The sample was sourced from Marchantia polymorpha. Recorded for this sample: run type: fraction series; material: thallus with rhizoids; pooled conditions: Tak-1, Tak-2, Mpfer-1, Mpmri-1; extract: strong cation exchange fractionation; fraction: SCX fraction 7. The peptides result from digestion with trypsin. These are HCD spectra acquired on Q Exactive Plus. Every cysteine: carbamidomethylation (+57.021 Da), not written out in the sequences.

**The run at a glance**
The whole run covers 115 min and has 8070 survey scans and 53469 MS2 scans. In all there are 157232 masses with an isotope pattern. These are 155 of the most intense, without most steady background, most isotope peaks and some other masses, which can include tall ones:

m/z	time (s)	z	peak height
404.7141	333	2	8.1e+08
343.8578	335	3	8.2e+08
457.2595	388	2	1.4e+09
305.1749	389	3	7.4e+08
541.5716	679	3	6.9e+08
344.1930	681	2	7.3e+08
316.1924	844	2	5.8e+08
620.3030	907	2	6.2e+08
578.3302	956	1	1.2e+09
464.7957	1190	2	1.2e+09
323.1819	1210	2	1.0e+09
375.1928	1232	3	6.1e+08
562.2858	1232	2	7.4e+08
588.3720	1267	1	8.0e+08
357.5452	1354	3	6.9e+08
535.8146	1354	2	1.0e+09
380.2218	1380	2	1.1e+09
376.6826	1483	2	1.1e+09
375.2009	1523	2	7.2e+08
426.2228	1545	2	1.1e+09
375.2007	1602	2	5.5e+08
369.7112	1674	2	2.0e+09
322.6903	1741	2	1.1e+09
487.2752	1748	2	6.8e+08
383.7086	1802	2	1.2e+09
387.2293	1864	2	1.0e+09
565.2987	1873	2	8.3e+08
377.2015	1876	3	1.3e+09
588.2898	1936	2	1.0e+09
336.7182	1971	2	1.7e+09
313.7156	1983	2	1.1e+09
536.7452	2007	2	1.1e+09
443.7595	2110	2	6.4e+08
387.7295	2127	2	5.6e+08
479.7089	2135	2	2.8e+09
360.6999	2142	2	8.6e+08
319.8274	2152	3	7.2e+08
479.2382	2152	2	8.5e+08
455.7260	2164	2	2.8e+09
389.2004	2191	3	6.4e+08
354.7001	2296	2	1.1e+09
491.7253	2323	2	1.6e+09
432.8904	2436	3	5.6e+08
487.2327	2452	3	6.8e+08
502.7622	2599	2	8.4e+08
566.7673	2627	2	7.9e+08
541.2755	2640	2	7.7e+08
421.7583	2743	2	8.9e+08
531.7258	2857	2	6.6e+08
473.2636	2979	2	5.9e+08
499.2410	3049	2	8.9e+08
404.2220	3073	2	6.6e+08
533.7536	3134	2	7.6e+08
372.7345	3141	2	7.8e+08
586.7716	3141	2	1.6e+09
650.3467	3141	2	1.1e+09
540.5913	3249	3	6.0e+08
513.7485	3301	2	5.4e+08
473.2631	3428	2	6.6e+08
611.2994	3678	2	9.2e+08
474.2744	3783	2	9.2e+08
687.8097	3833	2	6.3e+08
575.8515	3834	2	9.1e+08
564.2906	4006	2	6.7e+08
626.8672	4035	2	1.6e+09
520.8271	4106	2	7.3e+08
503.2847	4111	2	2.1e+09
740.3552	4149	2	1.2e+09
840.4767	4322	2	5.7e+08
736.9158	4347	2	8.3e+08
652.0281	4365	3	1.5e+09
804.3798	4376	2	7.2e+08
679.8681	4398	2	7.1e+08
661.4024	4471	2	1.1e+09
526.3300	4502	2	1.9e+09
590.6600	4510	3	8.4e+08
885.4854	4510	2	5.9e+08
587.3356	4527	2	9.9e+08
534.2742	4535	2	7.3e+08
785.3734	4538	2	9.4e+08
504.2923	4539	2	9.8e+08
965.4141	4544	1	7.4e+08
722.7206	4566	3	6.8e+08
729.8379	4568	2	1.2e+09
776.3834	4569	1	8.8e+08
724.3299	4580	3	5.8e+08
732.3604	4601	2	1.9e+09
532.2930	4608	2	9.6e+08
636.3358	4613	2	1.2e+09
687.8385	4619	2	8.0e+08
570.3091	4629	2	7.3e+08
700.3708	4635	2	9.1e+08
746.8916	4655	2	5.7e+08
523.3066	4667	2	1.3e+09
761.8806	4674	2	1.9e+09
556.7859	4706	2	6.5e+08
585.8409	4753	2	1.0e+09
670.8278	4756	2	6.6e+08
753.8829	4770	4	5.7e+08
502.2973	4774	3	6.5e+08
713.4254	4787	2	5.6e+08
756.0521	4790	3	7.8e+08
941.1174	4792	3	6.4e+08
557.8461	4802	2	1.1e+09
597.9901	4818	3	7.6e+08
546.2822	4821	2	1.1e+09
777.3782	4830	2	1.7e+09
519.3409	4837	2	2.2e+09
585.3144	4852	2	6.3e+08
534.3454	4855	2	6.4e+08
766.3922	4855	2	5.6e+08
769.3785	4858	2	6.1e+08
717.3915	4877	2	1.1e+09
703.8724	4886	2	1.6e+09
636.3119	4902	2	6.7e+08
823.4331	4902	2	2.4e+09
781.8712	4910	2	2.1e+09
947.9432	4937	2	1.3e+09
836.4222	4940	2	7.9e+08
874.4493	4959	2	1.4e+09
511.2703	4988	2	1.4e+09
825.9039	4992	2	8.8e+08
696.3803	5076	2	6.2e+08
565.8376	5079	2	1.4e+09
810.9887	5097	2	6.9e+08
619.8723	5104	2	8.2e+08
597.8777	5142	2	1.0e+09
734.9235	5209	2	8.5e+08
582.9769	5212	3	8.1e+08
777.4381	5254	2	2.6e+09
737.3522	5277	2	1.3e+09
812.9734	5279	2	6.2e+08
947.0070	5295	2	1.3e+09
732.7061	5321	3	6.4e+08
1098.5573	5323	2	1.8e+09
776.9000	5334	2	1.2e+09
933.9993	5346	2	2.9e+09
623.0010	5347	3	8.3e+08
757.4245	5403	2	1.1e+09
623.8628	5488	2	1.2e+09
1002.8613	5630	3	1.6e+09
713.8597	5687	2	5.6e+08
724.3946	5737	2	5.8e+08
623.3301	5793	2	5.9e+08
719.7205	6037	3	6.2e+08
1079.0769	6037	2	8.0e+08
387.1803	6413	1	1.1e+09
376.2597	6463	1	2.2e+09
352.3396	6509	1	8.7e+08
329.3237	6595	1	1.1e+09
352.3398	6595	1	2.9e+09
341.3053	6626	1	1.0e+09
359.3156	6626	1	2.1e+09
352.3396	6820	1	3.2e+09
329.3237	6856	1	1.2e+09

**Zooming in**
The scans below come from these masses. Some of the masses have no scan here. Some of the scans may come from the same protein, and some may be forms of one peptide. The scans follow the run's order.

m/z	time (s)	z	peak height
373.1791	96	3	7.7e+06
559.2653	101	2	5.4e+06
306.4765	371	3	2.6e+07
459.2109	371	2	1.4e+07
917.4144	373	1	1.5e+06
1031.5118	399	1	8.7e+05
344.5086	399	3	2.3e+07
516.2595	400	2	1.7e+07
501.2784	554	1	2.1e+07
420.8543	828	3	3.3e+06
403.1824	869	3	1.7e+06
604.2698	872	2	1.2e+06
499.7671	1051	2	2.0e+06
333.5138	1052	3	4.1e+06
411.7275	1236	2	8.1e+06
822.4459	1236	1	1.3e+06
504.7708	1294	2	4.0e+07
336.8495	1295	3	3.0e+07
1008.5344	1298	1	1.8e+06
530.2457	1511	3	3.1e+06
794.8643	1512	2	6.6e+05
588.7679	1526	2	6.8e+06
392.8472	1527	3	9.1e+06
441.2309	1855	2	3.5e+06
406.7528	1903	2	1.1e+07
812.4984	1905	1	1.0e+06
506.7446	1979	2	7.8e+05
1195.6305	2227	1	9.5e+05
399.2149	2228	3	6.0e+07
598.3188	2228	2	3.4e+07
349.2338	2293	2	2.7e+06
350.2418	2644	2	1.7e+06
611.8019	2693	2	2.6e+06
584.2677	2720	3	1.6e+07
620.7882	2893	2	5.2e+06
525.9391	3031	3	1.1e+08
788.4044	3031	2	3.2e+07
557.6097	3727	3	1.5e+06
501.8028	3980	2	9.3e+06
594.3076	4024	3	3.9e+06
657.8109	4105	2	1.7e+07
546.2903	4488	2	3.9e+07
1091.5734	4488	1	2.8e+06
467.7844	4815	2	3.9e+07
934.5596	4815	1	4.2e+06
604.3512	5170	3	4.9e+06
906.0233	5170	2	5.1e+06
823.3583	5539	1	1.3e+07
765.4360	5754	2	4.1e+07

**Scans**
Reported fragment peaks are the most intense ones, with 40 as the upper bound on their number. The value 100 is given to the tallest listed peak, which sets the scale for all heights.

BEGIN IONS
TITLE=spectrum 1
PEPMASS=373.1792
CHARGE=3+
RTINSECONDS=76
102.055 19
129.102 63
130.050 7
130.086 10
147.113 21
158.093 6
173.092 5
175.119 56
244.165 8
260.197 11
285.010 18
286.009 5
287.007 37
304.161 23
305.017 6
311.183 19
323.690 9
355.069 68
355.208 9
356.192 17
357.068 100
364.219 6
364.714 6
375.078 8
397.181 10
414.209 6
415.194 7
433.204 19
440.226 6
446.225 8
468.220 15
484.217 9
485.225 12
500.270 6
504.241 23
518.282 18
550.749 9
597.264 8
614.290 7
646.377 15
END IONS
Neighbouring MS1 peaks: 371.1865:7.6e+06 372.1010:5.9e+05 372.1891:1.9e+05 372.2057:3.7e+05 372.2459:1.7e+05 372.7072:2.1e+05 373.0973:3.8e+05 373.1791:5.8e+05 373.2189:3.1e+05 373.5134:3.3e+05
Leading candidate: QREAEAEER
P(correct): 99%
Source protein: Eukaryotic translation initiation factor 3 subunit A (Mp_4g02610, A0AAF6B5K3)
Ions assigned:
* 102.055 = imm. E
* 158.093 = y1-NH3
* 175.119 = y1
* 304.161 = y2
* 397.181 = b3-NH3
* 414.209 = b3
* 415.194 = y3-H2O
* 433.204 = y3
* 468.220 = b4-NH3
* 504.241 = y4
* 597.264 = b5-NH3
* 614.290 = b5

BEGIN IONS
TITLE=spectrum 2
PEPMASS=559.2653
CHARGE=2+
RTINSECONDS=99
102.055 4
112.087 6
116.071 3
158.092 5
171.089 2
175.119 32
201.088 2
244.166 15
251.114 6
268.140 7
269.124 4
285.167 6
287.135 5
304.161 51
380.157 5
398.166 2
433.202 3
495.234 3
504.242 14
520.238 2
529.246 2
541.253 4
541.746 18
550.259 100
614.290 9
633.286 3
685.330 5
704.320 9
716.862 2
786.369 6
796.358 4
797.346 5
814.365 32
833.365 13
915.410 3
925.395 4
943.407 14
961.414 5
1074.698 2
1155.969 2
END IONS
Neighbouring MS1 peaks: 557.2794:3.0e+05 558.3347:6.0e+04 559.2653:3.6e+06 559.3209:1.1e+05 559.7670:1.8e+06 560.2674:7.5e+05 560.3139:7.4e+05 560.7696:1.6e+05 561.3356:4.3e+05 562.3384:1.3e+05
Same neutral mass as scan 1, at another charge and at about the same time. The peaks in common include scan 1's b5, y1, y2, y3 and y4.
Leading candidate: QREAEAEER
P(correct): 99%
Source protein: Eukaryotic translation initiation factor 3 subunit A (Mp_4g02610, A0AAF6B5K3)
Ions assigned:
* 102.055 = imm. E
* 112.087 = imm. R-NH3
* 158.092 = y1-NH3
* 175.119 = y1
* 201.088 = int(EA)
* 268.140 = b2-NH3
* 285.167 = b2
* 287.135 = y2-NH3
* 304.161 = y2
* 433.202 = y3
* 495.234 = y8^2+
* 504.242 = y4
* 550.259 = precursor-H2O^2+
* 614.290 = b5
* 633.286 = y5
* 685.330 = b6
* 704.320 = y6
* 786.369 = a7
* 796.358 = b7-H2O
* 797.346 = b7-NH3
* 814.365 = b7
* 833.365 = y7
* 915.410 = a8
* 925.395 = b8-H2O
* 943.407 = b8

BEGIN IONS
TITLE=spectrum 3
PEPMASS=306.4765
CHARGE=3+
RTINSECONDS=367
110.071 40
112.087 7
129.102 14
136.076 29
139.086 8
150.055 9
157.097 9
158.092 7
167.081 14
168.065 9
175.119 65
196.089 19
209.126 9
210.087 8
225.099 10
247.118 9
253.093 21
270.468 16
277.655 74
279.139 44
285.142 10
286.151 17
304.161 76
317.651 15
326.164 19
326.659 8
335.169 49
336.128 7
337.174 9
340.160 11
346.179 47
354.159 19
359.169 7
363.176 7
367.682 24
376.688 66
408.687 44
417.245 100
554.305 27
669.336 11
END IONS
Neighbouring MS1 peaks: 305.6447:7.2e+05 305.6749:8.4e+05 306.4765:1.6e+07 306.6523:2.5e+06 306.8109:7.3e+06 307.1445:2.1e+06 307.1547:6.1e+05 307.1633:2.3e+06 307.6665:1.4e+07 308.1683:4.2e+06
Leading candidate: TM[Oxidation]DHLER
P(correct): 99%
Source protein: Eukaryotic translation initiation factor 3 subunit A (Mp_4g02610, A0AAF6B5K3)
Ions assigned:
* 110.071 = imm. H
* 112.087 = imm. R-NH3
* 158.092 = y1-NH3
* 175.119 = y1
* 209.126 = y3^2+
* 225.099 = int(DH-CO)
* 253.093 = int(DH)
* 277.655 = y4^2+
* 285.142 = precursor-CH4SO^3+
* 286.151 = y2-H2O
* 304.161 = y2
* 326.164 = y5-H2O^2+
* 326.659 = y5-NH3^2+
* 335.169 = y5^2+
* 376.688 = y6-CH4SO^2+
* 408.687 = y6^2+
* 417.245 = y3
* 554.305 = y4
* 669.336 = y5

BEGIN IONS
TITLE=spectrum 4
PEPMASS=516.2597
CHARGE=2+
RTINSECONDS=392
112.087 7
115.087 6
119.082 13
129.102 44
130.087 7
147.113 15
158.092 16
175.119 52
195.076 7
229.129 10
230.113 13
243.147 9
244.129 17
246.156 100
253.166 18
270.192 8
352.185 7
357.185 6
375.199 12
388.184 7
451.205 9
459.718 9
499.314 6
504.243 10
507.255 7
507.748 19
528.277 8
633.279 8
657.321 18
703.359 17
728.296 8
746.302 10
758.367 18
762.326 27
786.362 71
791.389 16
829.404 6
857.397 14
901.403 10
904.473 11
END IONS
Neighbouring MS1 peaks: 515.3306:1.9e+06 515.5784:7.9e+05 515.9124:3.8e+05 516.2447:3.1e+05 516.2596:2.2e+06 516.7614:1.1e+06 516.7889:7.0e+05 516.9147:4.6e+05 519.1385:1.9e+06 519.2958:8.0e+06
Leading candidate: IREEEEAR
P(correct): 99%
Source protein: Eukaryotic translation initiation factor 3 subunit A (Mp_4g02610, A0AAF6B5K3)
Ions assigned:
* 112.087 = imm. R-NH3
* 158.092 = y1-NH3
* 175.119 = y1
* 229.129 = y2-NH3
* 246.156 = y2
* 253.166 = b2-NH3
* 270.192 = b2
* 357.185 = y3-H2O
* 375.199 = y3
* 451.205 = y7-NH3^2+
* 459.718 = y7^2+
* 504.243 = y4
* 507.255 = precursor-H2O^2+
* 507.748 = precursor-NH3^2+
* 528.277 = b4
* 633.279 = y5
* 657.321 = b5
* 758.367 = a6
* 762.326 = y6
* 786.362 = b6
* 829.404 = a7
* 857.397 = b7
* 901.403 = y7-NH3

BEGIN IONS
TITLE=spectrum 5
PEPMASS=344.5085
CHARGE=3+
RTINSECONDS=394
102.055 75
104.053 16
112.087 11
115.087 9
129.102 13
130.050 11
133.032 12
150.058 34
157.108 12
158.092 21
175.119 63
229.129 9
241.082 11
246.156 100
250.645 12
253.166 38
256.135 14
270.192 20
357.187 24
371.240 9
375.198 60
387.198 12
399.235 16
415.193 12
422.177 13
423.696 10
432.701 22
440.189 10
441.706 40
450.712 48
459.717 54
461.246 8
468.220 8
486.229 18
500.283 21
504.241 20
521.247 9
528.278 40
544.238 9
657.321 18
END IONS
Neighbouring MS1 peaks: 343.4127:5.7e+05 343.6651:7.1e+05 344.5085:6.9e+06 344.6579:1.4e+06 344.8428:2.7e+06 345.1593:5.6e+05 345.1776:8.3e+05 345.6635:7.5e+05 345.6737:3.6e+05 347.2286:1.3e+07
Same neutral mass as scan 4, in a different charge state and at about the same time. The peaks in common include scan 4's b2, b4, b5, y1, y2, y3, y4 and y7^2+.
Leading candidate: IREEEEAR
P(correct): 99%
Source protein: Eukaryotic translation initiation factor 3 subunit A (Mp_4g02610, A0AAF6B5K3)
Ions assigned:
* 102.055 = imm. E
* 112.087 = imm. R-NH3
* 157.108 = y1-H2O
* 158.092 = y1-NH3
* 175.119 = y1
* 229.129 = y2-NH3
* 246.156 = y2
* 253.166 = b2-NH3
* 270.192 = b2
* 357.187 = y3-H2O
* 371.240 = a3
* 375.198 = y3
* 399.235 = b3
* 415.193 = int(REE)
* 450.712 = y7-H2O^2+
* 459.717 = y7^2+
* 486.229 = y4-H2O
* 500.283 = a4
* 504.241 = y4
* 528.278 = b4
* 544.238 = int(REEE)
* 657.321 = b5

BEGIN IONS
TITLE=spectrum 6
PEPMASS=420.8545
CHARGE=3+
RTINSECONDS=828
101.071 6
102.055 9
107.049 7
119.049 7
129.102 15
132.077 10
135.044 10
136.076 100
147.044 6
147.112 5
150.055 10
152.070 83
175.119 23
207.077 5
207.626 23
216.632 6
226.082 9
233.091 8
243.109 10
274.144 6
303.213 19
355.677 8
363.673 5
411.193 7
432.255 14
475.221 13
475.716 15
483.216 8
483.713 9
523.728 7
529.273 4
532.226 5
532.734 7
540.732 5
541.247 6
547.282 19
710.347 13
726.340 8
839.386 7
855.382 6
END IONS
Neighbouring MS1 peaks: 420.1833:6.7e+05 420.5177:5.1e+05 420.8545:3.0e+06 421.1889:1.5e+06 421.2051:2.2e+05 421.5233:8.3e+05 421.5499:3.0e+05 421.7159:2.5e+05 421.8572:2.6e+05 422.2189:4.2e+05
Leading candidate: no confident match

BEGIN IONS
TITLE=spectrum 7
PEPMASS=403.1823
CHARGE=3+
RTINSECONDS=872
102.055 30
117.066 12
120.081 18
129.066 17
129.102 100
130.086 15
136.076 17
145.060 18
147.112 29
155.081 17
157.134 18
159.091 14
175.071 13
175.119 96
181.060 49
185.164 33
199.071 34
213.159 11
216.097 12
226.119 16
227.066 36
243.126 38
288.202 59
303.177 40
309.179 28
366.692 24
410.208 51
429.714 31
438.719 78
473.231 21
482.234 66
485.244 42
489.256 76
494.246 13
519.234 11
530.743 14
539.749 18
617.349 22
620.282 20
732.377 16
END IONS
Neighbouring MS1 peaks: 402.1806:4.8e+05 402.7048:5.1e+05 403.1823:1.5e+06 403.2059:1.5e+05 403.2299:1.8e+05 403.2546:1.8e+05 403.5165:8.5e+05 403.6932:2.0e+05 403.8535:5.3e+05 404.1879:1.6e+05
Leading candidate: EDSGSDKWQR
P(correct): 99%
Source protein: Eukaryotic translation initiation factor 3 subunit A (Mp_4g02610, A0AAF6B5K3)
Ions assigned:
* 102.055 = a1
* 117.066 = int(SG-CO)
* 145.060 = int(SG)
* 159.091 = imm. W
* 175.119 = y1
* 227.066 = b2-H2O
* 303.177 = y2
* 309.179 = y4^2+
* 366.692 = y5^2+
* 410.208 = y6^2+
* 429.714 = y7-H2O^2+
* 438.719 = y7^2+
* 473.231 = y8-H2O^2+
* 482.234 = y8^2+
* 489.256 = y3
* 530.743 = y9-H2O^2+
* 539.749 = y9^2+
* 617.349 = y4
* 732.377 = y5

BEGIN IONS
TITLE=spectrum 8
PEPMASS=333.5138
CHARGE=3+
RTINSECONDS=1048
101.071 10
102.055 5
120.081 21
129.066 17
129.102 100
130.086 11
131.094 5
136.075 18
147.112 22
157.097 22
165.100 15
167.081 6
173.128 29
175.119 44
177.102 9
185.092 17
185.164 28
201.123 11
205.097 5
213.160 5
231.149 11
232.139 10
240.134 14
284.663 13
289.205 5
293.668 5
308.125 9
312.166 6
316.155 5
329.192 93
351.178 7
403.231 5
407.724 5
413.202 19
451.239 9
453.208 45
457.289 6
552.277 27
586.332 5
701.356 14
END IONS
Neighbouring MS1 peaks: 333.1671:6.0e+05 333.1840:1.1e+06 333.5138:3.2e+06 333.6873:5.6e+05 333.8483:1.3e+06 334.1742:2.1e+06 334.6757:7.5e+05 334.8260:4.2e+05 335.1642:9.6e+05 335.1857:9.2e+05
Leading candidate: PSLDEKPGR
P(correct): 99%
Source protein: Eukaryotic translation initiation factor 3 subunit A (Mp_4g02610, A0AAF6B5K3)
Ions assigned:
* 102.055 = imm. E
* 157.097 = a2
* 165.100 = y3^2+
* 167.081 = b2-H2O
* 173.128 = int(SL-CO)
* 175.119 = y1
* 185.092 = b2
* 201.123 = int(SL)
* 232.139 = y2
* 284.663 = y5-H2O^2+
* 293.668 = y5^2+
* 312.166 = y3-NH3
* 329.192 = y3
* 351.178 = y6^2+
* 407.724 = y7^2+
* 413.202 = b4
* 451.239 = y8^2+
* 457.289 = y4
* 586.332 = y5
* 701.356 = y6

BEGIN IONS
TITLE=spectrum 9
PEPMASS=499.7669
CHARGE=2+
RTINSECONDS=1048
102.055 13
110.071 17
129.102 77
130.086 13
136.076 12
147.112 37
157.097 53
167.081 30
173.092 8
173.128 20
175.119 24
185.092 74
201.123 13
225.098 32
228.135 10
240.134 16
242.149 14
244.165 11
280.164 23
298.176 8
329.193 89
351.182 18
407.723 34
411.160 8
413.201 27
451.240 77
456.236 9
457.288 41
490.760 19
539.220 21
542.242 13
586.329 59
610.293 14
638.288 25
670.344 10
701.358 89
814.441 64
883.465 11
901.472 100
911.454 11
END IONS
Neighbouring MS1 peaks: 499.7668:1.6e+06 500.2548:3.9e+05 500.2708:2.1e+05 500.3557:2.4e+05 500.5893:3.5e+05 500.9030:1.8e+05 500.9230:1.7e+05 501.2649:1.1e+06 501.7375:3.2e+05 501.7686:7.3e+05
Same neutral mass as scan 8, in a different charge state and at about the same time. The peaks in common include scan 8's y1, y3, y4, y5, y6, y6^2+, y7^2+ and y8^2+.
Leading candidate: PSLDEKPGR
P(correct): 99%
Source protein: Eukaryotic translation initiation factor 3 subunit A (Mp_4g02610, A0AAF6B5K3)
Ions assigned:
* 102.055 = imm. E
* 157.097 = a2
* 167.081 = b2-H2O
* 173.128 = int(SL-CO)
* 175.119 = y1
* 185.092 = b2
* 201.123 = int(SL)
* 280.164 = b3-H2O
* 298.176 = b3
* 329.193 = y3
* 351.182 = y6^2+
* 407.723 = y7^2+
* 413.201 = b4
* 451.240 = y8^2+
* 457.288 = y4
* 490.760 = precursor-H2O^2+
* 542.242 = b5
* 586.329 = y5
* 670.344 = b6
* 701.358 = y6
* 814.441 = y7
* 883.465 = y8-H2O
* 901.472 = y8

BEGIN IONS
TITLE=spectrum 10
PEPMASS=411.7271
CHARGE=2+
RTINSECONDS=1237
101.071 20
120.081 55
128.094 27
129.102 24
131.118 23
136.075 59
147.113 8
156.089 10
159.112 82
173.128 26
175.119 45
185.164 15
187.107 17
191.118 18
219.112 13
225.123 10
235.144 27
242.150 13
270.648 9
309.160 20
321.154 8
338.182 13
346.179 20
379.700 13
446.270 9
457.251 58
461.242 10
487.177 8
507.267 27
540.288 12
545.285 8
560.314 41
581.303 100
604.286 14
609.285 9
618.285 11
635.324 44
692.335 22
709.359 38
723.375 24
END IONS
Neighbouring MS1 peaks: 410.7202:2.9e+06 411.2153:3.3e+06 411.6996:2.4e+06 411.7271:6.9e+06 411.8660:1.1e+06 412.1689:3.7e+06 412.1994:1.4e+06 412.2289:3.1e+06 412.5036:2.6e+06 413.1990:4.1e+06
Leading candidate: IQGSVYR
P(correct): 99%
Source protein: Uncharacterized protein (AXG93_4876s1090, A0A176WC36)
Ions assigned:
* 101.071 = imm. Q
* 136.075 = imm. Y
* 175.119 = y1
* 225.123 = b2-NH3
* 242.150 = b2
* 321.154 = y2-NH3
* 338.182 = y2
* 346.179 = y6-H2O^2+
* 581.303 = y5
* 692.335 = y6-NH3
* 709.359 = y6

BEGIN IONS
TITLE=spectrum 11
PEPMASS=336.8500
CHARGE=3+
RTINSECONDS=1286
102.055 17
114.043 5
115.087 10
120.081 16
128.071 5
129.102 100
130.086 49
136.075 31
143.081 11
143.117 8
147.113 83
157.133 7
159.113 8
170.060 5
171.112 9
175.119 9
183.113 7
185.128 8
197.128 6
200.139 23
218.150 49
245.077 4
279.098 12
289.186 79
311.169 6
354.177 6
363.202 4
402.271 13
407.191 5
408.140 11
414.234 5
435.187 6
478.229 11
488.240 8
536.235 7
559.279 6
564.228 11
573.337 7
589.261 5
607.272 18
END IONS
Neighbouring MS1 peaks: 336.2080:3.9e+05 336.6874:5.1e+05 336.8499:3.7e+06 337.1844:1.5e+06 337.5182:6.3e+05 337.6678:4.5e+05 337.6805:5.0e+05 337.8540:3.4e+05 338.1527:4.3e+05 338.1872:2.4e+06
Leading candidate: AKYDEIAAK
P(correct): 99%
Source protein: Eukaryotic translation initiation factor 3 subunit A (Mp_4g02610, A0AAF6B5K3)
Ions assigned:
* 102.055 = imm. E
* 115.087 = int(AA-CO)
* 129.102 = y1-H2O
* 130.086 = y1-NH3
* 136.075 = imm. Y
* 143.081 = int(AA)
* 147.113 = y1
* 157.133 = int(IA-CO)
* 183.113 = b2-NH3
* 185.128 = int(IA)
* 200.139 = b2
* 218.150 = y2
* 245.077 = int(DE)
* 279.098 = int(YD)
* 289.186 = y3
* 363.202 = b3
* 402.271 = y4
* 407.191 = int(KYD)
* 408.140 = int(YDE)
* 478.229 = b4
* 536.235 = int(KYDE)
* 589.261 = b5-H2O
* 607.272 = b5

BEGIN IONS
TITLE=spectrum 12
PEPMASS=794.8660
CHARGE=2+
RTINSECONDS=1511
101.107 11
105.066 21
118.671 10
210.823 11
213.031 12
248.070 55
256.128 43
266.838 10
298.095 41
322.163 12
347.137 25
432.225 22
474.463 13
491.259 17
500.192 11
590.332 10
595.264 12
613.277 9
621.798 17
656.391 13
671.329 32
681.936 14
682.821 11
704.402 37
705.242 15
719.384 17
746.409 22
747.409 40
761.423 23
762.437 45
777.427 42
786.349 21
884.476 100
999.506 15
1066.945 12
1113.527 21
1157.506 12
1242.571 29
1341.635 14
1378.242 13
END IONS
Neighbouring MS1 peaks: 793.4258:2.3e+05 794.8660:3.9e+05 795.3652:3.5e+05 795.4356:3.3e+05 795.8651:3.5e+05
Leading candidate: SCVENDPAQRPGMK
P(correct): 90%
Source protein: Uncharacterized protein (AXG93_4876s1090, A0A176WC36)
Ions assigned:
* 101.107 = imm. K
* 248.070 = b2
* 347.137 = b3
* 432.225 = y4
* 491.259 = y9-H2O^2+
* 613.277 = y11-NH3^2+
* 621.798 = y11^2+
* 671.329 = y12^2+
* 705.242 = b6
* 786.349 = precursor-NH3^2+
* 884.476 = y8
* 999.506 = y9
* 1113.527 = y10
* 1157.506 = b10
* 1242.571 = y11
* 1341.635 = y12

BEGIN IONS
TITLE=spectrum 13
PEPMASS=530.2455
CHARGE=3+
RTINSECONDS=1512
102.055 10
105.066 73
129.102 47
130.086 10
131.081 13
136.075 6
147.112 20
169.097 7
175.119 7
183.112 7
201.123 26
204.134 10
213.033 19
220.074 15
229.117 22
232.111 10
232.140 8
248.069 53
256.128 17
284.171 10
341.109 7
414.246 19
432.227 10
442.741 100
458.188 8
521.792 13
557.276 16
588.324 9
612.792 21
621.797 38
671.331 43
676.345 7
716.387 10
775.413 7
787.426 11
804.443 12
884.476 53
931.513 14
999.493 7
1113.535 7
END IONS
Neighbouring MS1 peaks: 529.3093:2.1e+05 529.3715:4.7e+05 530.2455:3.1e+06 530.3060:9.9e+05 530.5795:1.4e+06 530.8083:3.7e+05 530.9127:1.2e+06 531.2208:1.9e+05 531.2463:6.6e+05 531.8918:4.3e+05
The same neutral mass as scan 12, in a different charge state and at about the same time. Shared peaks include scan 12's b2, y4, y8, y9, y10, y11^2+ and y12^2+.
Leading candidate: SCVENDPAQRPGMK
P(correct): 99%
Source protein: Uncharacterized protein (AXG93_4876s1090, A0A176WC36)
Ions assigned:
* 102.055 = imm. E
* 129.102 = y1-H2O
* 130.086 = y1-NH3
* 147.112 = y1
* 169.097 = int(PA)
* 201.123 = int(VE-CO)
* 220.074 = a2
* 229.117 = int(VE)
* 248.069 = b2
* 432.227 = y4
* 442.741 = y8^2+
* 458.188 = int(VEND)
* 557.276 = y10^2+
* 588.324 = y5
* 612.792 = y11-H2O^2+
* 621.797 = y11^2+
* 671.331 = y12^2+
* 716.387 = y6
* 787.426 = y7
* 884.476 = y8
* 999.493 = y9
* 1113.535 = y10

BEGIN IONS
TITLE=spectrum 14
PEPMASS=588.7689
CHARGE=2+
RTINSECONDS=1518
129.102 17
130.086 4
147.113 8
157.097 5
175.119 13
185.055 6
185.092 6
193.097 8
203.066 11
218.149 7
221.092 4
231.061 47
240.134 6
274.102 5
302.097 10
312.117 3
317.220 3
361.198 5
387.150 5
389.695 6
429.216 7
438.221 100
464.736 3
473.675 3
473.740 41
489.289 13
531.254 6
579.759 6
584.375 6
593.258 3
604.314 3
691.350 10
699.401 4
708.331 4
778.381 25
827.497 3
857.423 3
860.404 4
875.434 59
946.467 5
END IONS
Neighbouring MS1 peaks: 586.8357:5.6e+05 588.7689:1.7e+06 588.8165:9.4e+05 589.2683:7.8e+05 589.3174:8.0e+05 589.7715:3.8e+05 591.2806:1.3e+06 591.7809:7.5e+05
Leading candidate: DDAPSSDKWR
P(correct): 99%
Source protein: Eukaryotic translation initiation factor 3 subunit A (Mp_4g02610, A0AAF6B5K3)
Ions assigned:
* 157.097 = int(PS-CO)
* 175.119 = y1
* 185.092 = int(PS)
* 203.066 = a2
* 231.061 = b2
* 274.102 = a3
* 302.097 = b3
* 361.198 = y2
* 387.150 = int(PSSD)
* 389.695 = y6^2+
* 429.216 = y7-H2O^2+
* 438.221 = y7^2+
* 464.736 = y8-H2O^2+
* 473.740 = y8^2+
* 489.289 = y3
* 531.254 = y9^2+
* 579.759 = precursor-H2O^2+
* 604.314 = y4
* 691.350 = y5
* 778.381 = y6
* 857.423 = y7-H2O
* 875.434 = y7
* 946.467 = y8

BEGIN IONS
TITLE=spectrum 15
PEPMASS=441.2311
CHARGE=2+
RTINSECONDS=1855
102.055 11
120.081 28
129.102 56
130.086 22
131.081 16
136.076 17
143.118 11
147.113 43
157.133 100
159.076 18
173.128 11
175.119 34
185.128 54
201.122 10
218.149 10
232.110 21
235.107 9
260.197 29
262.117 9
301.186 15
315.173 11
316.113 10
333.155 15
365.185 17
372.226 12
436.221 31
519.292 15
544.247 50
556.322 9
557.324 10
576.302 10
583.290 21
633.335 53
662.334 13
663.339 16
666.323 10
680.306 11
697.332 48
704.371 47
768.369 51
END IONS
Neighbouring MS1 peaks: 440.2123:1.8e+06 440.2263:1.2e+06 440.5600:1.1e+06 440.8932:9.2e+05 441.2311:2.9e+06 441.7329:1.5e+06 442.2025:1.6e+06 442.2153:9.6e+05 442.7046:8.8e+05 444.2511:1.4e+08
Leading candidate: IANFAM[Oxidation]AK
P(correct): 99%
Source protein: Uncharacterized protein (AXG93_4876s1090, A0A176WC36)
Ions assigned:
* 120.081 = imm. F
* 129.102 = y1-H2O
* 130.086 = y1-NH3
* 147.113 = y1
* 157.133 = a2
* 185.128 = b2
* 201.122 = y2-NH3
* 218.149 = y2
* 262.117 = int(NF)
* 301.186 = y3-CH4SO
* 333.155 = int(ANF)
* 365.185 = y3
* 372.226 = y4-CH4SO
* 436.221 = y4
* 519.292 = y5-CH4SO
* 583.290 = y5
* 633.335 = y6-CH4SO
* 680.306 = y6-NH3
* 697.332 = y6
* 704.371 = y7-CH4SO
* 768.369 = y7

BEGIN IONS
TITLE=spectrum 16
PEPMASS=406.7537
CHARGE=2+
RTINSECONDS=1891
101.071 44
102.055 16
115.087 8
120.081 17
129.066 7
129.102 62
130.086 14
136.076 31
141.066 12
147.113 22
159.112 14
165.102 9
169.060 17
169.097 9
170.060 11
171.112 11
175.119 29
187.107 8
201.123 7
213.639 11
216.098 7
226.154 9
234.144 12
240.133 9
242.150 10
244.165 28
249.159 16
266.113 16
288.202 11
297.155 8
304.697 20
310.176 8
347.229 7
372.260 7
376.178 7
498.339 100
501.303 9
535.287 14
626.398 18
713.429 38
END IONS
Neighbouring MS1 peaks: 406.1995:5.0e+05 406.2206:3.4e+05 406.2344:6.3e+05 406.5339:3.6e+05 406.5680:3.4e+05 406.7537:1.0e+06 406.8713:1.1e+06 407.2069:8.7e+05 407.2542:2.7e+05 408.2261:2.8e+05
Leading candidate: VSQPIIR
P(correct): 99%
Source protein: Uncharacterized protein (AXG93_4876s1090, A0A176WC36)
Ions assigned:
* 101.071 = imm. Q
* 159.112 = a2
* 169.097 = b2-H2O
* 175.119 = y1
* 187.107 = b2
* 288.202 = y2
* 297.155 = b3-H2O
* 498.339 = y4
* 626.398 = y5
* 713.429 = y6

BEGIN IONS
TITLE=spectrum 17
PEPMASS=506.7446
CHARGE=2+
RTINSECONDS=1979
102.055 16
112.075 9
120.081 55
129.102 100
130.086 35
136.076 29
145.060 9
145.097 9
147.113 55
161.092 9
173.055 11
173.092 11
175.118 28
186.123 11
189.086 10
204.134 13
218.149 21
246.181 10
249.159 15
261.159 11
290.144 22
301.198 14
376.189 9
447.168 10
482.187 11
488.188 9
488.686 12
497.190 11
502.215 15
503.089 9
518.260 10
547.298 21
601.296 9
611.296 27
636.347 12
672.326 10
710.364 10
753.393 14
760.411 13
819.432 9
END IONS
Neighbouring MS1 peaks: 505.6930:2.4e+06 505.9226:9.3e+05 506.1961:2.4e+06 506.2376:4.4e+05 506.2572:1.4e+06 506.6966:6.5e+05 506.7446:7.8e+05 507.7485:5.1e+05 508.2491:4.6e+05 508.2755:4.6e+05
Leading candidate: TSNVFM[Oxidation]AAR
P(correct): 60%
Source protein: J domain-containing protein (AXG93_2528s1520, A0A176WR65), if the peptide is right
Ions assigned:
* 120.081 = imm. F
* 161.092 = a2
* 175.118 = y1
* 189.086 = b2
* 547.298 = y5-CH4SO
* 611.296 = y5
* 710.364 = y6
* 760.411 = y7-CH4SO

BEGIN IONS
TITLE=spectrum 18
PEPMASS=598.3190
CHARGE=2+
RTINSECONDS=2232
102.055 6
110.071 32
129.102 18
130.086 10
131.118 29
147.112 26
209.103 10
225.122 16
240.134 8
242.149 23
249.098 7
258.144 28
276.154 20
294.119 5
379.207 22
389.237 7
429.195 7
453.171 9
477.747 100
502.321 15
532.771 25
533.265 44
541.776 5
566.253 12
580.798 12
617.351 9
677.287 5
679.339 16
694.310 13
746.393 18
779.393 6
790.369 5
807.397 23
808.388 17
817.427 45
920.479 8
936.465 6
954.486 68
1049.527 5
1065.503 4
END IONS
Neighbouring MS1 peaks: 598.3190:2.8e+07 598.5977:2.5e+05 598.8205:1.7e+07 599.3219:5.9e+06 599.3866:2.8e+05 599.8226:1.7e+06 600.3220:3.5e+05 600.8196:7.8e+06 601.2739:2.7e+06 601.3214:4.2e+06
Leading candidate: IQHAEDLIEK
P(correct): 99%
Source protein: Eukaryotic translation initiation factor 3 subunit A (Mp_4g02610, A0AAF6B5K3)
Ions assigned:
* 102.055 = imm. E
* 110.071 = imm. H
* 129.102 = y1-H2O
* 130.086 = y1-NH3
* 147.112 = y1
* 209.103 = int(HA)
* 225.122 = b2-NH3
* 242.149 = b2
* 258.144 = y2-H2O
* 276.154 = y2
* 379.207 = b3
* 389.237 = y3
* 429.195 = int(AEDL)
* 453.171 = int(HAED)
* 477.747 = y8^2+
* 502.321 = y4
* 532.771 = y9-H2O^2+
* 533.265 = y9-NH3^2+
* 541.776 = y9^2+
* 617.351 = y5
* 677.287 = b6-NH3
* 694.310 = b6
* 746.393 = y6
* 790.369 = b7-NH3
* 807.397 = b7
* 817.427 = y7
* 920.479 = b8
* 954.486 = y8
* 1049.527 = b9

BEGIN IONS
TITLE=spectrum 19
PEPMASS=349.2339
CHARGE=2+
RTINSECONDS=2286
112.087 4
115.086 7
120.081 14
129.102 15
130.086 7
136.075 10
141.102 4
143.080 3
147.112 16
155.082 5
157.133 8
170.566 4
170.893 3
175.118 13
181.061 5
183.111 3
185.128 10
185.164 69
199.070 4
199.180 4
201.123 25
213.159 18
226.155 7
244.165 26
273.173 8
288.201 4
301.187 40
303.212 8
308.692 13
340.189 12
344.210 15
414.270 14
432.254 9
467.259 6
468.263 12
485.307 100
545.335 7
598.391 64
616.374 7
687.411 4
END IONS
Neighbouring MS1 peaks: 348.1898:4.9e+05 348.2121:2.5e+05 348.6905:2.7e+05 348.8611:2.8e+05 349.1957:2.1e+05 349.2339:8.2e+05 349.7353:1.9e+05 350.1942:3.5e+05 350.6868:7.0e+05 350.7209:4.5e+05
Leading candidate: VLALGPK
P(correct): 99%
Source protein: DIS3-like exonuclease 2 (Mp_5g20950, A0AAF6BKK2)
Ions assigned:
* 129.102 = y1-H2O
* 130.086 = y1-NH3
* 147.112 = y1
* 155.082 = int(GP)
* 157.133 = int(LA-CO)
* 185.128 = int(LA)
* 185.164 = a2
* 213.159 = b2
* 226.155 = y2-H2O
* 244.165 = y2
* 301.187 = y3
* 414.270 = y4
* 485.307 = y5
* 598.391 = y6

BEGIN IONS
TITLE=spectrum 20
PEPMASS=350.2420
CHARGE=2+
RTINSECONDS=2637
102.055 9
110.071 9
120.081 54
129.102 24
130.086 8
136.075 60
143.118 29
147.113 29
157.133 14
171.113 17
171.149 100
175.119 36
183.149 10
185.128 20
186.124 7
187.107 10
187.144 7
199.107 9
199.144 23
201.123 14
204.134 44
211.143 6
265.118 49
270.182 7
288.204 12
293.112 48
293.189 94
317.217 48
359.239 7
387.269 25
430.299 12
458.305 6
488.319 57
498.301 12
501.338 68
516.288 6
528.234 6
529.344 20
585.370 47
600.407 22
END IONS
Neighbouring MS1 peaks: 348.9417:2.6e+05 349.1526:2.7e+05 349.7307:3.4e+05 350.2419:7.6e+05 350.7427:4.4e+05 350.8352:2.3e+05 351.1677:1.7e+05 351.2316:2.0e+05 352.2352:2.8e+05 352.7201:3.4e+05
Leading candidate: VVAILGK
P(correct): 95%
Source protein: DIS3-like exonuclease 2 (Mp_5g20950, A0AAF6BKK2)
Ions assigned:
* 129.102 = y1-H2O
* 130.086 = y1-NH3
* 147.113 = y1
* 171.149 = a2
* 186.124 = y2-H2O
* 187.107 = y2-NH3
* 199.144 = b2
* 204.134 = y2
* 270.182 = b3
* 317.217 = y3
* 430.299 = y4
* 501.338 = y5
* 600.407 = y6

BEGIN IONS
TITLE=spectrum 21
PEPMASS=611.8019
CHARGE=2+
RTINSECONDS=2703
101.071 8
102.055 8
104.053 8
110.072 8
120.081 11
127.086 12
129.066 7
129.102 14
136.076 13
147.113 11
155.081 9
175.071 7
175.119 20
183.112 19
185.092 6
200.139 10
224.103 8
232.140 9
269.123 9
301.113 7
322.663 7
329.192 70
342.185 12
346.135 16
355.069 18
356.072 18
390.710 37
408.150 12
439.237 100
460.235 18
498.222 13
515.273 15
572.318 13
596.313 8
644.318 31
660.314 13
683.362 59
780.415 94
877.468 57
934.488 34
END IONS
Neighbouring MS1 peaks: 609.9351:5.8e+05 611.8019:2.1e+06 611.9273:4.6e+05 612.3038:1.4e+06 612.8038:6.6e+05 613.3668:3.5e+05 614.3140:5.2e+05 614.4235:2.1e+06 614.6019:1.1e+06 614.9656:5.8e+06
Leading candidate: SSNGPPPAWPGR
P(correct): 99%
Source protein: 1-deoxy-D-xylulose-5-phosphate reductoisomerase (AXG93_2317s1010, A0A176WN44)
Ions assigned:
* 127.086 = int(GP-CO)
* 155.081 = int(GP)
* 175.071 = b2
* 175.119 = y1
* 232.140 = y2
* 269.123 = int(NGP)
* 329.192 = y3
* 342.185 = y6^2+
* 346.135 = b4
* 390.710 = y7^2+
* 439.237 = y8^2+
* 515.273 = y4
* 683.362 = y6
* 780.415 = y7
* 877.468 = y8
* 934.488 = y9

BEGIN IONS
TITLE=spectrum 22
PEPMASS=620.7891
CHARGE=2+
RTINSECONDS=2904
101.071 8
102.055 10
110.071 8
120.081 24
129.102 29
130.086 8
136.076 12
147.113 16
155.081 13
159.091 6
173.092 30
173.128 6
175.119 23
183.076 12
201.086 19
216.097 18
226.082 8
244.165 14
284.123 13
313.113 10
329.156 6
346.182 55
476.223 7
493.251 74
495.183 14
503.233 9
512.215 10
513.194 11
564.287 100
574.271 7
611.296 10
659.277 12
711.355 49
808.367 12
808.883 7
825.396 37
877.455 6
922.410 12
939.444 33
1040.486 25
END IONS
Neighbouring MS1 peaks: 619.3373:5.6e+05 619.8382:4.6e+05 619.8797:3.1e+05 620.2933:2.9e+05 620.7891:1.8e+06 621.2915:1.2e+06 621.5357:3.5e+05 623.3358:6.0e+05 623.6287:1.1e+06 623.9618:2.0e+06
Leading candidate: EATNNFAFGNR
P(correct): 99%
Source protein: Uncharacterized protein (AXG93_4876s1090, A0A176WC36)
Ions assigned:
* 102.055 = a1
* 120.081 = imm. F
* 173.092 = a2
* 175.119 = y1
* 183.076 = b2-H2O
* 201.086 = b2
* 216.097 = int(TN)
* 284.123 = b3-H2O
* 329.156 = y3-NH3
* 346.182 = y3
* 476.223 = y4-NH3
* 493.251 = y4
* 513.194 = b5-NH3
* 564.287 = y5
* 659.277 = b6-H2O
* 711.355 = y6
* 808.367 = y7-NH3
* 825.396 = y7
* 922.410 = y8-NH3
* 939.444 = y8
* 1040.486 = y9

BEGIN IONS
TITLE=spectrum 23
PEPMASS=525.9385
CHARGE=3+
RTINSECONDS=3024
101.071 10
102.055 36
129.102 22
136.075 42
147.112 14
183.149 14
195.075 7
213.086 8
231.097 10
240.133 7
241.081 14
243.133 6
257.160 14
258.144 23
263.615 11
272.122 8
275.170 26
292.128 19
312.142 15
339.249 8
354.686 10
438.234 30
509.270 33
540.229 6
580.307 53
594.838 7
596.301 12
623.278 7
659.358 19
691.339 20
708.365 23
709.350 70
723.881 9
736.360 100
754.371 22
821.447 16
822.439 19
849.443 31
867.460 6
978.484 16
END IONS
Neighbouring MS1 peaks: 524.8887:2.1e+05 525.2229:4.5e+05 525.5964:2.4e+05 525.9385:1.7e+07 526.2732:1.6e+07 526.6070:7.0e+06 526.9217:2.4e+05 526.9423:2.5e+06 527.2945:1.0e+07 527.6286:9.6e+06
Leading candidate: EEERPLIEAAYQK
P(correct): 99%
Source protein: Eukaryotic translation initiation factor 3 subunit A (Mp_4g02610, A0AAF6B5K3)
Ions assigned:
* 101.071 = imm. Q
* 102.055 = a1
* 129.102 = y1-H2O
* 136.075 = imm. Y
* 147.112 = y1
* 231.097 = a2
* 241.081 = b2-H2O
* 243.133 = int(IE)
* 257.160 = y2-H2O
* 258.144 = y2-NH3
* 263.615 = b4-H2O^2+
* 272.122 = int(EAA)
* 275.170 = y2
* 292.128 = int(YQ)
* 312.142 = b5-H2O^2+
* 438.234 = y3
* 509.270 = y4
* 580.307 = y5
* 594.838 = y10^2+
* 623.278 = b5-H2O
* 659.358 = y11^2+
* 691.339 = y6-H2O
* 709.350 = y6
* 723.881 = y12^2+
* 736.360 = b6-H2O
* 754.371 = b6
* 822.439 = y7
* 849.443 = b7-H2O
* 867.460 = b7
* 978.484 = b8-H2O

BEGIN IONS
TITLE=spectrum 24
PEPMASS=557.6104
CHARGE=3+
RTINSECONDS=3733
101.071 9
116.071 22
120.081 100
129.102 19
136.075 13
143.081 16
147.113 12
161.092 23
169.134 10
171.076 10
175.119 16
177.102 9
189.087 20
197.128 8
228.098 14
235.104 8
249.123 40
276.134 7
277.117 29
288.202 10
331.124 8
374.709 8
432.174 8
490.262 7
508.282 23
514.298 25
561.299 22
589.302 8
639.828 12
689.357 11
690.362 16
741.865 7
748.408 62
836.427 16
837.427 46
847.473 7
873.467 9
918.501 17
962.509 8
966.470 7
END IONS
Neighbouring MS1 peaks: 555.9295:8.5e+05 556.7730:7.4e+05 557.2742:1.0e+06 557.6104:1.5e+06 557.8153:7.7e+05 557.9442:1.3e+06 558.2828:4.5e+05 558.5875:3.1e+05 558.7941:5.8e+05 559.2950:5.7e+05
Leading candidate: STGFTSQDVPHPELR
P(correct): 99%
Source protein: MHD domain-containing protein (AXG93_812s1230, A0A176VXX2)
Ions assigned:
* 101.071 = imm. Q
* 120.081 = imm. F
* 161.092 = a2
* 169.134 = int(VP-CO)
* 171.076 = b2-H2O
* 175.119 = y1
* 189.087 = b2
* 197.128 = int(VP)
* 228.098 = b3-H2O
* 249.123 = int(FT)
* 288.202 = y2
* 331.124 = int(SQD)
* 374.709 = y6^2+
* 432.174 = int(TSQD)
* 514.298 = y4
* 589.302 = y10^2+
* 639.828 = y11^2+
* 741.865 = y13^2+
* 748.408 = y6
* 847.473 = y7
* 962.509 = y8
Probable co-eluting peptide: FEFQAEVSR (2+, m/z 556.77): b2 277.117, y4 490.262, y5 561.299, y6 689.357, y7 836.427

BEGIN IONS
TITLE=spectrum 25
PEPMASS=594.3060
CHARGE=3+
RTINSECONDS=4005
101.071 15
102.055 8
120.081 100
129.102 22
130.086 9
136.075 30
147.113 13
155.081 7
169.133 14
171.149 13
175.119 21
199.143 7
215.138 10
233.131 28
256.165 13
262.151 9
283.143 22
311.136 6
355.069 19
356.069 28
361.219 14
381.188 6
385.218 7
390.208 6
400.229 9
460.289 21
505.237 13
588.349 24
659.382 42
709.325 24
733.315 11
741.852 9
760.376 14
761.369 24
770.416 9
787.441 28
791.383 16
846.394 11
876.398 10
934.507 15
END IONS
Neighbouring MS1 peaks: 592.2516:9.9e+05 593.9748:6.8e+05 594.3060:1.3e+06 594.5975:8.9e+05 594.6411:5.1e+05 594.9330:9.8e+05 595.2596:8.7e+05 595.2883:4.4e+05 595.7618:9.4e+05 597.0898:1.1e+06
Leading candidate: M[Oxidation]IDDKNIFQAQVVSR selected as M+1
P(correct): 99%
Source protein: Eukaryotic translation initiation factor 3 subunit A (Mp_4g02610, A0AAF6B5K3)
Ions assigned:
* 101.071 = imm. Q
* 120.081 = imm. F
* 171.149 = int(VV-CO)
* 175.119 = y1
* 199.143 = int(VV)
* 233.131 = a2
* 262.151 = y2
* 361.219 = y3
* 385.218 = y7-H2O^2+
* 460.289 = y4
* 588.349 = y5
* 659.382 = y6
* 733.315 = b6
* 770.416 = y7-NH3
* 787.441 = y7
* 846.394 = b7
* 934.507 = y8

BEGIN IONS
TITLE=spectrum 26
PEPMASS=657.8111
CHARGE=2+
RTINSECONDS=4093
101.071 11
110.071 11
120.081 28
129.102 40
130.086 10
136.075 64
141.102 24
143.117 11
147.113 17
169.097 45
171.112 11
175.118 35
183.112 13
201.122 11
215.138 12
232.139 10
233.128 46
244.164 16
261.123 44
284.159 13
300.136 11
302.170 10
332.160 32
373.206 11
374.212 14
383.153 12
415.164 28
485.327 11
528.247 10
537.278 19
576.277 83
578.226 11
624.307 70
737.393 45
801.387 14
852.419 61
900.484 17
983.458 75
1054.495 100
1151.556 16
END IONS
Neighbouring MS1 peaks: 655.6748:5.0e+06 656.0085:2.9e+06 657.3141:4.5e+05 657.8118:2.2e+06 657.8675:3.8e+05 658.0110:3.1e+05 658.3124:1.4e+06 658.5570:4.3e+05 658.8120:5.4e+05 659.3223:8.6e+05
Leading candidate: YPAMDISYAAGR
P(correct): 99%
Source protein: 1-deoxy-D-xylulose-5-phosphate reductoisomerase (AXG93_2317s1010, A0A176WN44)
Ions assigned:
* 136.075 = imm. Y
* 141.102 = int(PA-CO)
* 169.097 = int(PA)
* 175.118 = y1
* 183.112 = int(IS-H2O)
* 201.122 = int(IS)
* 232.139 = y2
* 233.128 = a2
* 261.123 = b2
* 300.136 = int(PAM)
* 332.160 = b3
* 374.212 = y4
* 415.164 = int(PAMD)
* 528.247 = int(PAMDI)
* 537.278 = y5
* 576.277 = y11^2+
* 578.226 = b5
* 624.307 = y6
* 737.393 = y7
* 852.419 = y8
* 983.458 = y9
* 1054.495 = y10
* 1151.556 = y11

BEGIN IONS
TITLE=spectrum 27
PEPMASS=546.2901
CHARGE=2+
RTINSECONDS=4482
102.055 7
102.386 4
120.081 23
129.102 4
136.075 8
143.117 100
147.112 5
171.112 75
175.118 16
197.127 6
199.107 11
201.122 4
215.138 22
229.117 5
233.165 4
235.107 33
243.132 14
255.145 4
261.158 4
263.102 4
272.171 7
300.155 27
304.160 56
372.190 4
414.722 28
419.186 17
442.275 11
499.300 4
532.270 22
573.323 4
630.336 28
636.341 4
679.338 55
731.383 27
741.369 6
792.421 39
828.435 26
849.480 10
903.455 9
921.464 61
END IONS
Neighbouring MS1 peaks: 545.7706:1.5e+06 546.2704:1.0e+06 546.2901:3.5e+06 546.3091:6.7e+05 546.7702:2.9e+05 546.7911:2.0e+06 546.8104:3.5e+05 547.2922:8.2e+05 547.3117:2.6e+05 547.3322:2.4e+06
Leading candidate: AVELFLDER
P(correct): 99%
Source protein: 1-deoxy-D-xylulose-5-phosphate reductoisomerase (AXG93_2317s1010, A0A176WN44)
Ions assigned:
* 102.055 = imm. E
* 120.081 = imm. F
* 143.117 = a2
* 171.112 = b2
* 175.118 = y1
* 201.122 = int(VE-CO)
* 215.138 = int(EL-CO)
* 229.117 = int(VE)
* 233.165 = int(LF-CO)
* 243.132 = int(EL)
* 261.158 = int(LF)
* 300.155 = b3
* 304.160 = y2
* 419.186 = y3
* 532.270 = y4
* 679.338 = y5
* 792.421 = y6
* 903.455 = y7-H2O
* 921.464 = y7

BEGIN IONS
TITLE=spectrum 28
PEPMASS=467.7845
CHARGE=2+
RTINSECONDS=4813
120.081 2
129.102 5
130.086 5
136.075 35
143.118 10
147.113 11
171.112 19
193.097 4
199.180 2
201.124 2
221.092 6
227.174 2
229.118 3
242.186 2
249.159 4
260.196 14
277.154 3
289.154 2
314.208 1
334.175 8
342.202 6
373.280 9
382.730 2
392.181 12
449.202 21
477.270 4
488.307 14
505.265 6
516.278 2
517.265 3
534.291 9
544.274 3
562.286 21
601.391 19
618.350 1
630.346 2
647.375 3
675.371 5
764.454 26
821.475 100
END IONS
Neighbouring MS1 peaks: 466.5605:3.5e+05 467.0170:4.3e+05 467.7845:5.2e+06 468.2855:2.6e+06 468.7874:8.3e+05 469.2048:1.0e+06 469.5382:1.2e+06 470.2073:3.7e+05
Leading candidate: IGYLDIIK
P(correct): 99%
Source protein: 1-deoxy-D-xylulose-5-phosphate reductoisomerase (AXG93_2317s1010, A0A176WN44)
Ions assigned:
* 129.102 = y1-H2O
* 130.086 = y1-NH3
* 136.075 = imm. Y
* 143.118 = a2
* 147.113 = y1
* 171.112 = b2
* 193.097 = int(GY-CO)
* 199.180 = int(II-CO)
* 201.124 = int(LD-CO)
* 221.092 = int(GY)
* 227.174 = int(II)
* 229.118 = int(LD)
* 242.186 = y2-H2O
* 249.159 = int(YL-CO)
* 260.196 = y2
* 277.154 = int(YL)
* 334.175 = b3
* 342.202 = int(LDI)
* 373.280 = y3
* 382.730 = y6^2+
* 392.181 = int(YLD)
* 449.202 = int(GYLD)
* 488.307 = y4
* 505.265 = int(YLDI)
* 534.291 = a5
* 544.274 = b5-H2O
* 562.286 = b5
* 601.391 = y5
* 647.375 = a6
* 675.371 = b6
* 764.454 = y6
* 821.475 = y7

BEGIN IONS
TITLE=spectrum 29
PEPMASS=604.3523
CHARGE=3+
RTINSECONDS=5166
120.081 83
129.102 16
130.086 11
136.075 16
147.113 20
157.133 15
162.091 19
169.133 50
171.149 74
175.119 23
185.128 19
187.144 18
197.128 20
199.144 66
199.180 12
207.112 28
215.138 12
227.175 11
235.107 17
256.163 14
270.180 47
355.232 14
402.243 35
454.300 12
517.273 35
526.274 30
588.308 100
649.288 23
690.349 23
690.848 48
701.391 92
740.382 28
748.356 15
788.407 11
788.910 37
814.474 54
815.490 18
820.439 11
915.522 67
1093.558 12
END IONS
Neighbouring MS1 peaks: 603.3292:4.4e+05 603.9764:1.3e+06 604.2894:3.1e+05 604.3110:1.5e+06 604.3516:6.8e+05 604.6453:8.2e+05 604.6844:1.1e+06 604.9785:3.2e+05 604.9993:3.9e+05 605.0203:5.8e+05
Leading candidate: VVALAAGSNITLLADQVR
P(correct): 99%
Source protein: 1-deoxy-D-xylulose-5-phosphate reductoisomerase (AXG93_2317s1010, A0A176WN44)
Ions assigned:
* 157.133 = int(AL-CO)
* 171.149 = a2
* 175.119 = y1
* 185.128 = int(AL)
* 187.144 = int(IT-CO)
* 197.128 = int(IT-H2O)
* 199.144 = b2
* 199.180 = int(LL-CO)
* 215.138 = int(IT)
* 227.175 = int(LL)
* 256.163 = int(ALA)
* 270.180 = b3
* 355.232 = int(VALA)
* 402.243 = y3
* 454.300 = b5
* 517.273 = y4
* 588.308 = y5
* 701.391 = y6
* 814.474 = y7
* 915.522 = y8

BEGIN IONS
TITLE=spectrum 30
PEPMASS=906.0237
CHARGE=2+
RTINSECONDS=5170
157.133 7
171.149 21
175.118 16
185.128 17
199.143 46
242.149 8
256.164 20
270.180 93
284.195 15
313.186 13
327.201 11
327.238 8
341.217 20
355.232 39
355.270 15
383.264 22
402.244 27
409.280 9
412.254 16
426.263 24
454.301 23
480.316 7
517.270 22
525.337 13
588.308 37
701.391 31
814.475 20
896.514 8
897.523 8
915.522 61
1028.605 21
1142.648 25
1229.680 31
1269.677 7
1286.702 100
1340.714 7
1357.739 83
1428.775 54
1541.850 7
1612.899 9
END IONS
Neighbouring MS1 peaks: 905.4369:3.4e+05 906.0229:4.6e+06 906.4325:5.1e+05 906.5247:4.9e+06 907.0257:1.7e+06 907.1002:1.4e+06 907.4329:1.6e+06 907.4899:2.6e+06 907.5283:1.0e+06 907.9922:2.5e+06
Same neutral mass as scan 29, at another charge and at about the same time. Shared peaks include scan 29's b5, y1, y3, y4, y5, y6, y7 and y8.
Leading candidate: VVALAAGSNITLLADQVR
P(correct): 99%
Source protein: 1-deoxy-D-xylulose-5-phosphate reductoisomerase (AXG93_2317s1010, A0A176WN44)
Ions assigned:
* 157.133 = int(AL-CO)
* 171.149 = a2
* 175.118 = y1
* 185.128 = int(AL)
* 199.143 = b2
* 256.164 = int(ALA)
* 270.180 = b3
* 284.195 = int(VAL)
* 313.186 = int(LAAG)
* 327.201 = int(ALAA)
* 355.232 = int(VALA)
* 355.270 = a4
* 383.264 = b4
* 402.244 = y3
* 454.301 = b5
* 517.270 = y4
* 525.337 = b6
* 588.308 = y5
* 701.391 = y6
* 814.475 = y7
* 896.514 = b10
* 897.523 = b10 iso1
* 915.522 = y8
* 1028.605 = y9
* 1142.648 = y10
* 1229.680 = y11
* 1269.677 = y12-NH3
* 1286.702 = y12
* 1340.714 = y13-NH3
* 1357.739 = y13
* 1428.775 = y14
* 1541.850 = y15
* 1612.899 = y16

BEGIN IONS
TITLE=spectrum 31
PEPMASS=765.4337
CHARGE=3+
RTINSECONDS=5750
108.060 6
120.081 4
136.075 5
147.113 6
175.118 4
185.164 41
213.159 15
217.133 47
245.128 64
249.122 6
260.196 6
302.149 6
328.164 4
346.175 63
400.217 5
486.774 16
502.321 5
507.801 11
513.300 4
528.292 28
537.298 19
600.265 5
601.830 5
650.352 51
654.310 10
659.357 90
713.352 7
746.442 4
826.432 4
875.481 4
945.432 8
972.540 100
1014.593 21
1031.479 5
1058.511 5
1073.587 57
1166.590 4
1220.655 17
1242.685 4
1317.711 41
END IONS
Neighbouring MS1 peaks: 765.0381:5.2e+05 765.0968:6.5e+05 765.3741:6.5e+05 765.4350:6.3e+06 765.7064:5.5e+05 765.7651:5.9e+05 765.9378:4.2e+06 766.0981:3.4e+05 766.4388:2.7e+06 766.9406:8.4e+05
Leading candidate: VSARSTGSILTFVPVDNRFPK selected as M+3
P(correct): 50%
Source protein: DIS3-like exonuclease 2 (Mp_5g20950, A0AAF6BKK2), if the peptide is right
Ions assigned:
* 120.081 = imm. F
* 147.113 = y1
* 217.133 = int(FP-CO)
* 245.128 = int(FP)
* 249.122 = int(TF)
* 486.774 = b10^2+
* 528.292 = b11-H2O^2+
* 537.298 = b11^2+
* 601.830 = b12-H2O^2+
* 972.540 = b10
* 1073.587 = b11
* 1220.655 = b12

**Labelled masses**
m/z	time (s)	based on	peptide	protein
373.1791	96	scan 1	QREAEAEER	Eukaryotic translation initiation factor 3 subunit A (A0AAF6B5K3)
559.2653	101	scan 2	QREAEAEER	Eukaryotic translation initiation factor 3 subunit A (A0AAF6B5K3)
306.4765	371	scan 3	TM[Oxidation]DHLER	Eukaryotic translation initiation factor 3 subunit A (A0AAF6B5K3)
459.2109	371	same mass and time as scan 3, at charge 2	TM[Oxidation]DHLER	Eukaryotic translation initiation factor 3 subunit A (A0AAF6B5K3)
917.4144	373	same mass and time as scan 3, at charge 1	TM[Oxidation]DHLER	Eukaryotic translation initiation factor 3 subunit A (A0AAF6B5K3)
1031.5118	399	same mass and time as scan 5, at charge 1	IREEEEAR	Eukaryotic translation initiation factor 3 subunit A (A0AAF6B5K3)
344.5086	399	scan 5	IREEEEAR	Eukaryotic translation initiation factor 3 subunit A (A0AAF6B5K3)
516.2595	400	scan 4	IREEEEAR	Eukaryotic translation initiation factor 3 subunit A (A0AAF6B5K3)
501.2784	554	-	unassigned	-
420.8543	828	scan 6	unassigned	-
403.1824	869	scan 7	EDSGSDKWQR	Eukaryotic translation initiation factor 3 subunit A (A0AAF6B5K3)
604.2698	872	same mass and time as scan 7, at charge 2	EDSGSDKWQR	Eukaryotic translation initiation factor 3 subunit A (A0AAF6B5K3)
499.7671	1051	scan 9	PSLDEKPGR	Eukaryotic translation initiation factor 3 subunit A (A0AAF6B5K3)
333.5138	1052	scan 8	PSLDEKPGR	Eukaryotic translation initiation factor 3 subunit A (A0AAF6B5K3)
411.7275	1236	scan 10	IQGSVYR	Uncharacterized protein (A0A176WC36)
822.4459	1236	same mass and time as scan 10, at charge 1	IQGSVYR	Uncharacterized protein (A0A176WC36)
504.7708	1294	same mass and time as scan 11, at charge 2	AKYDEIAAK	Eukaryotic translation initiation factor 3 subunit A (A0AAF6B5K3)
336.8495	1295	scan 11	AKYDEIAAK	Eukaryotic translation initiation factor 3 subunit A (A0AAF6B5K3)
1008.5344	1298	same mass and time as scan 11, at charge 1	AKYDEIAAK	Eukaryotic translation initiation factor 3 subunit A (A0AAF6B5K3)
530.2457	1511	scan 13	SCVENDPAQRPGMK	Uncharacterized protein (A0A176WC36)
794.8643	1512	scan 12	SCVENDPAQRPGMK	Uncharacterized protein (A0A176WC36)
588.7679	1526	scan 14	DDAPSSDKWR	Eukaryotic translation initiation factor 3 subunit A (A0AAF6B5K3)
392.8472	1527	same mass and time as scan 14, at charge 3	DDAPSSDKWR	Eukaryotic translation initiation factor 3 subunit A (A0AAF6B5K3)
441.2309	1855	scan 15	IANFAM[Oxidation]AK	Uncharacterized protein (A0A176WC36)
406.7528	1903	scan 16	VSQPIIR	Uncharacterized protein (A0A176WC36)
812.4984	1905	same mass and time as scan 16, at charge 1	VSQPIIR	Uncharacterized protein (A0A176WC36)
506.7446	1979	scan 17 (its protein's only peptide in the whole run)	TSNVFM[Oxidation]AAR (uncertain)	J domain-containing protein (A0A176WR65), if the peptide is right (rests on one peptide)
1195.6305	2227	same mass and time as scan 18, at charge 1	IQHAEDLIEK	Eukaryotic translation initiation factor 3 subunit A (A0AAF6B5K3)
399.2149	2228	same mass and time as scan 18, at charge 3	IQHAEDLIEK	Eukaryotic translation initiation factor 3 subunit A (A0AAF6B5K3)
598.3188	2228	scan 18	IQHAEDLIEK	Eukaryotic translation initiation factor 3 subunit A (A0AAF6B5K3)
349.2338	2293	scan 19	VLALGPK	DIS3-like exonuclease 2 (A0AAF6BKK2)
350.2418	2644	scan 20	VVAILGK	DIS3-like exonuclease 2 (A0AAF6BKK2)
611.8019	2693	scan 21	SSNGPPPAWPGR	1-deoxy-D-xylulose-5-phosphate reductoisomerase (A0A176WN44)
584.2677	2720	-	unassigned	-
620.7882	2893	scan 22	EATNNFAFGNR	Uncharacterized protein (A0A176WC36)
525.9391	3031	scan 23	EEERPLIEAAYQK	Eukaryotic translation initiation factor 3 subunit A (A0AAF6B5K3)
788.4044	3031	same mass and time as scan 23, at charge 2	EEERPLIEAAYQK	Eukaryotic translation initiation factor 3 subunit A (A0AAF6B5K3)
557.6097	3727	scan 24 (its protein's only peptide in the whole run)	STGFTSQDVPHPELR	MHD domain-containing protein (A0A176VXX2) (rests on one peptide)
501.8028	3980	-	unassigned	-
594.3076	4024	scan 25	M[Oxidation]IDDKNIFQAQVVSR selected as M+1	Eukaryotic translation initiation factor 3 subunit A (A0AAF6B5K3)
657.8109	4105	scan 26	YPAMDISYAAGR	1-deoxy-D-xylulose-5-phosphate reductoisomerase (A0A176WN44)
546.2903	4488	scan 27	AVELFLDER	1-deoxy-D-xylulose-5-phosphate reductoisomerase (A0A176WN44)
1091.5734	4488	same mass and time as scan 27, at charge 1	AVELFLDER	1-deoxy-D-xylulose-5-phosphate reductoisomerase (A0A176WN44)
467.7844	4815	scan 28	IGYLDIIK	1-deoxy-D-xylulose-5-phosphate reductoisomerase (A0A176WN44)
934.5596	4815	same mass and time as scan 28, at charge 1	IGYLDIIK	1-deoxy-D-xylulose-5-phosphate reductoisomerase (A0A176WN44)
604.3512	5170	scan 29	VVALAAGSNITLLADQVR	1-deoxy-D-xylulose-5-phosphate reductoisomerase (A0A176WN44)
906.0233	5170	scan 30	VVALAAGSNITLLADQVR	1-deoxy-D-xylulose-5-phosphate reductoisomerase (A0A176WN44)
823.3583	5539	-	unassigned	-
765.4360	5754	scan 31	VSARSTGSILTFVPVDNRFPK selected as M+3 (uncertain)	DIS3-like exonuclease 2 (A0AAF6BKK2), if the peptide is right

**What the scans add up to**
- Scans 1, 2, 3, 4, 5, 7, 8, 9, 11, 14, 18, 23 and 25: 10 peptides of Eukaryotic translation initiation factor 3 subunit A (Mp_4g02610, A0AAF6B5K3). These scans cover residues 690-696, 700-712, 734-743, 749-763, 810-817, 834-842, 845-853, 866-874, 930-939 and 1067-1076 of its 1094 residues.
- Scans 10, 12, 13, 15, 16 and 22: 5 peptides of Uncharacterized protein (AXG93_4876s1090, A0A176WC36). These scans cover residues 223-229, 362-379, 506-513 and 622-635 of its 718 residues.
- Scans 19 and 20: 2 peptides of DIS3-like exonuclease 2 (Mp_5g20950, A0AAF6BKK2). These scans cover residues 608-614 and 1235-1241 of its 1400 residues. Scan 31 may belong here too.
- Scans 21, 26, 27, 28, 29 and 30: 5 peptides of 1-deoxy-D-xylulose-5-phosphate reductoisomerase (AXG93_2317s1010, A0A176WN44). These scans cover residues 162-173, 215-232, 493-504 and 520-536 of its 587 residues.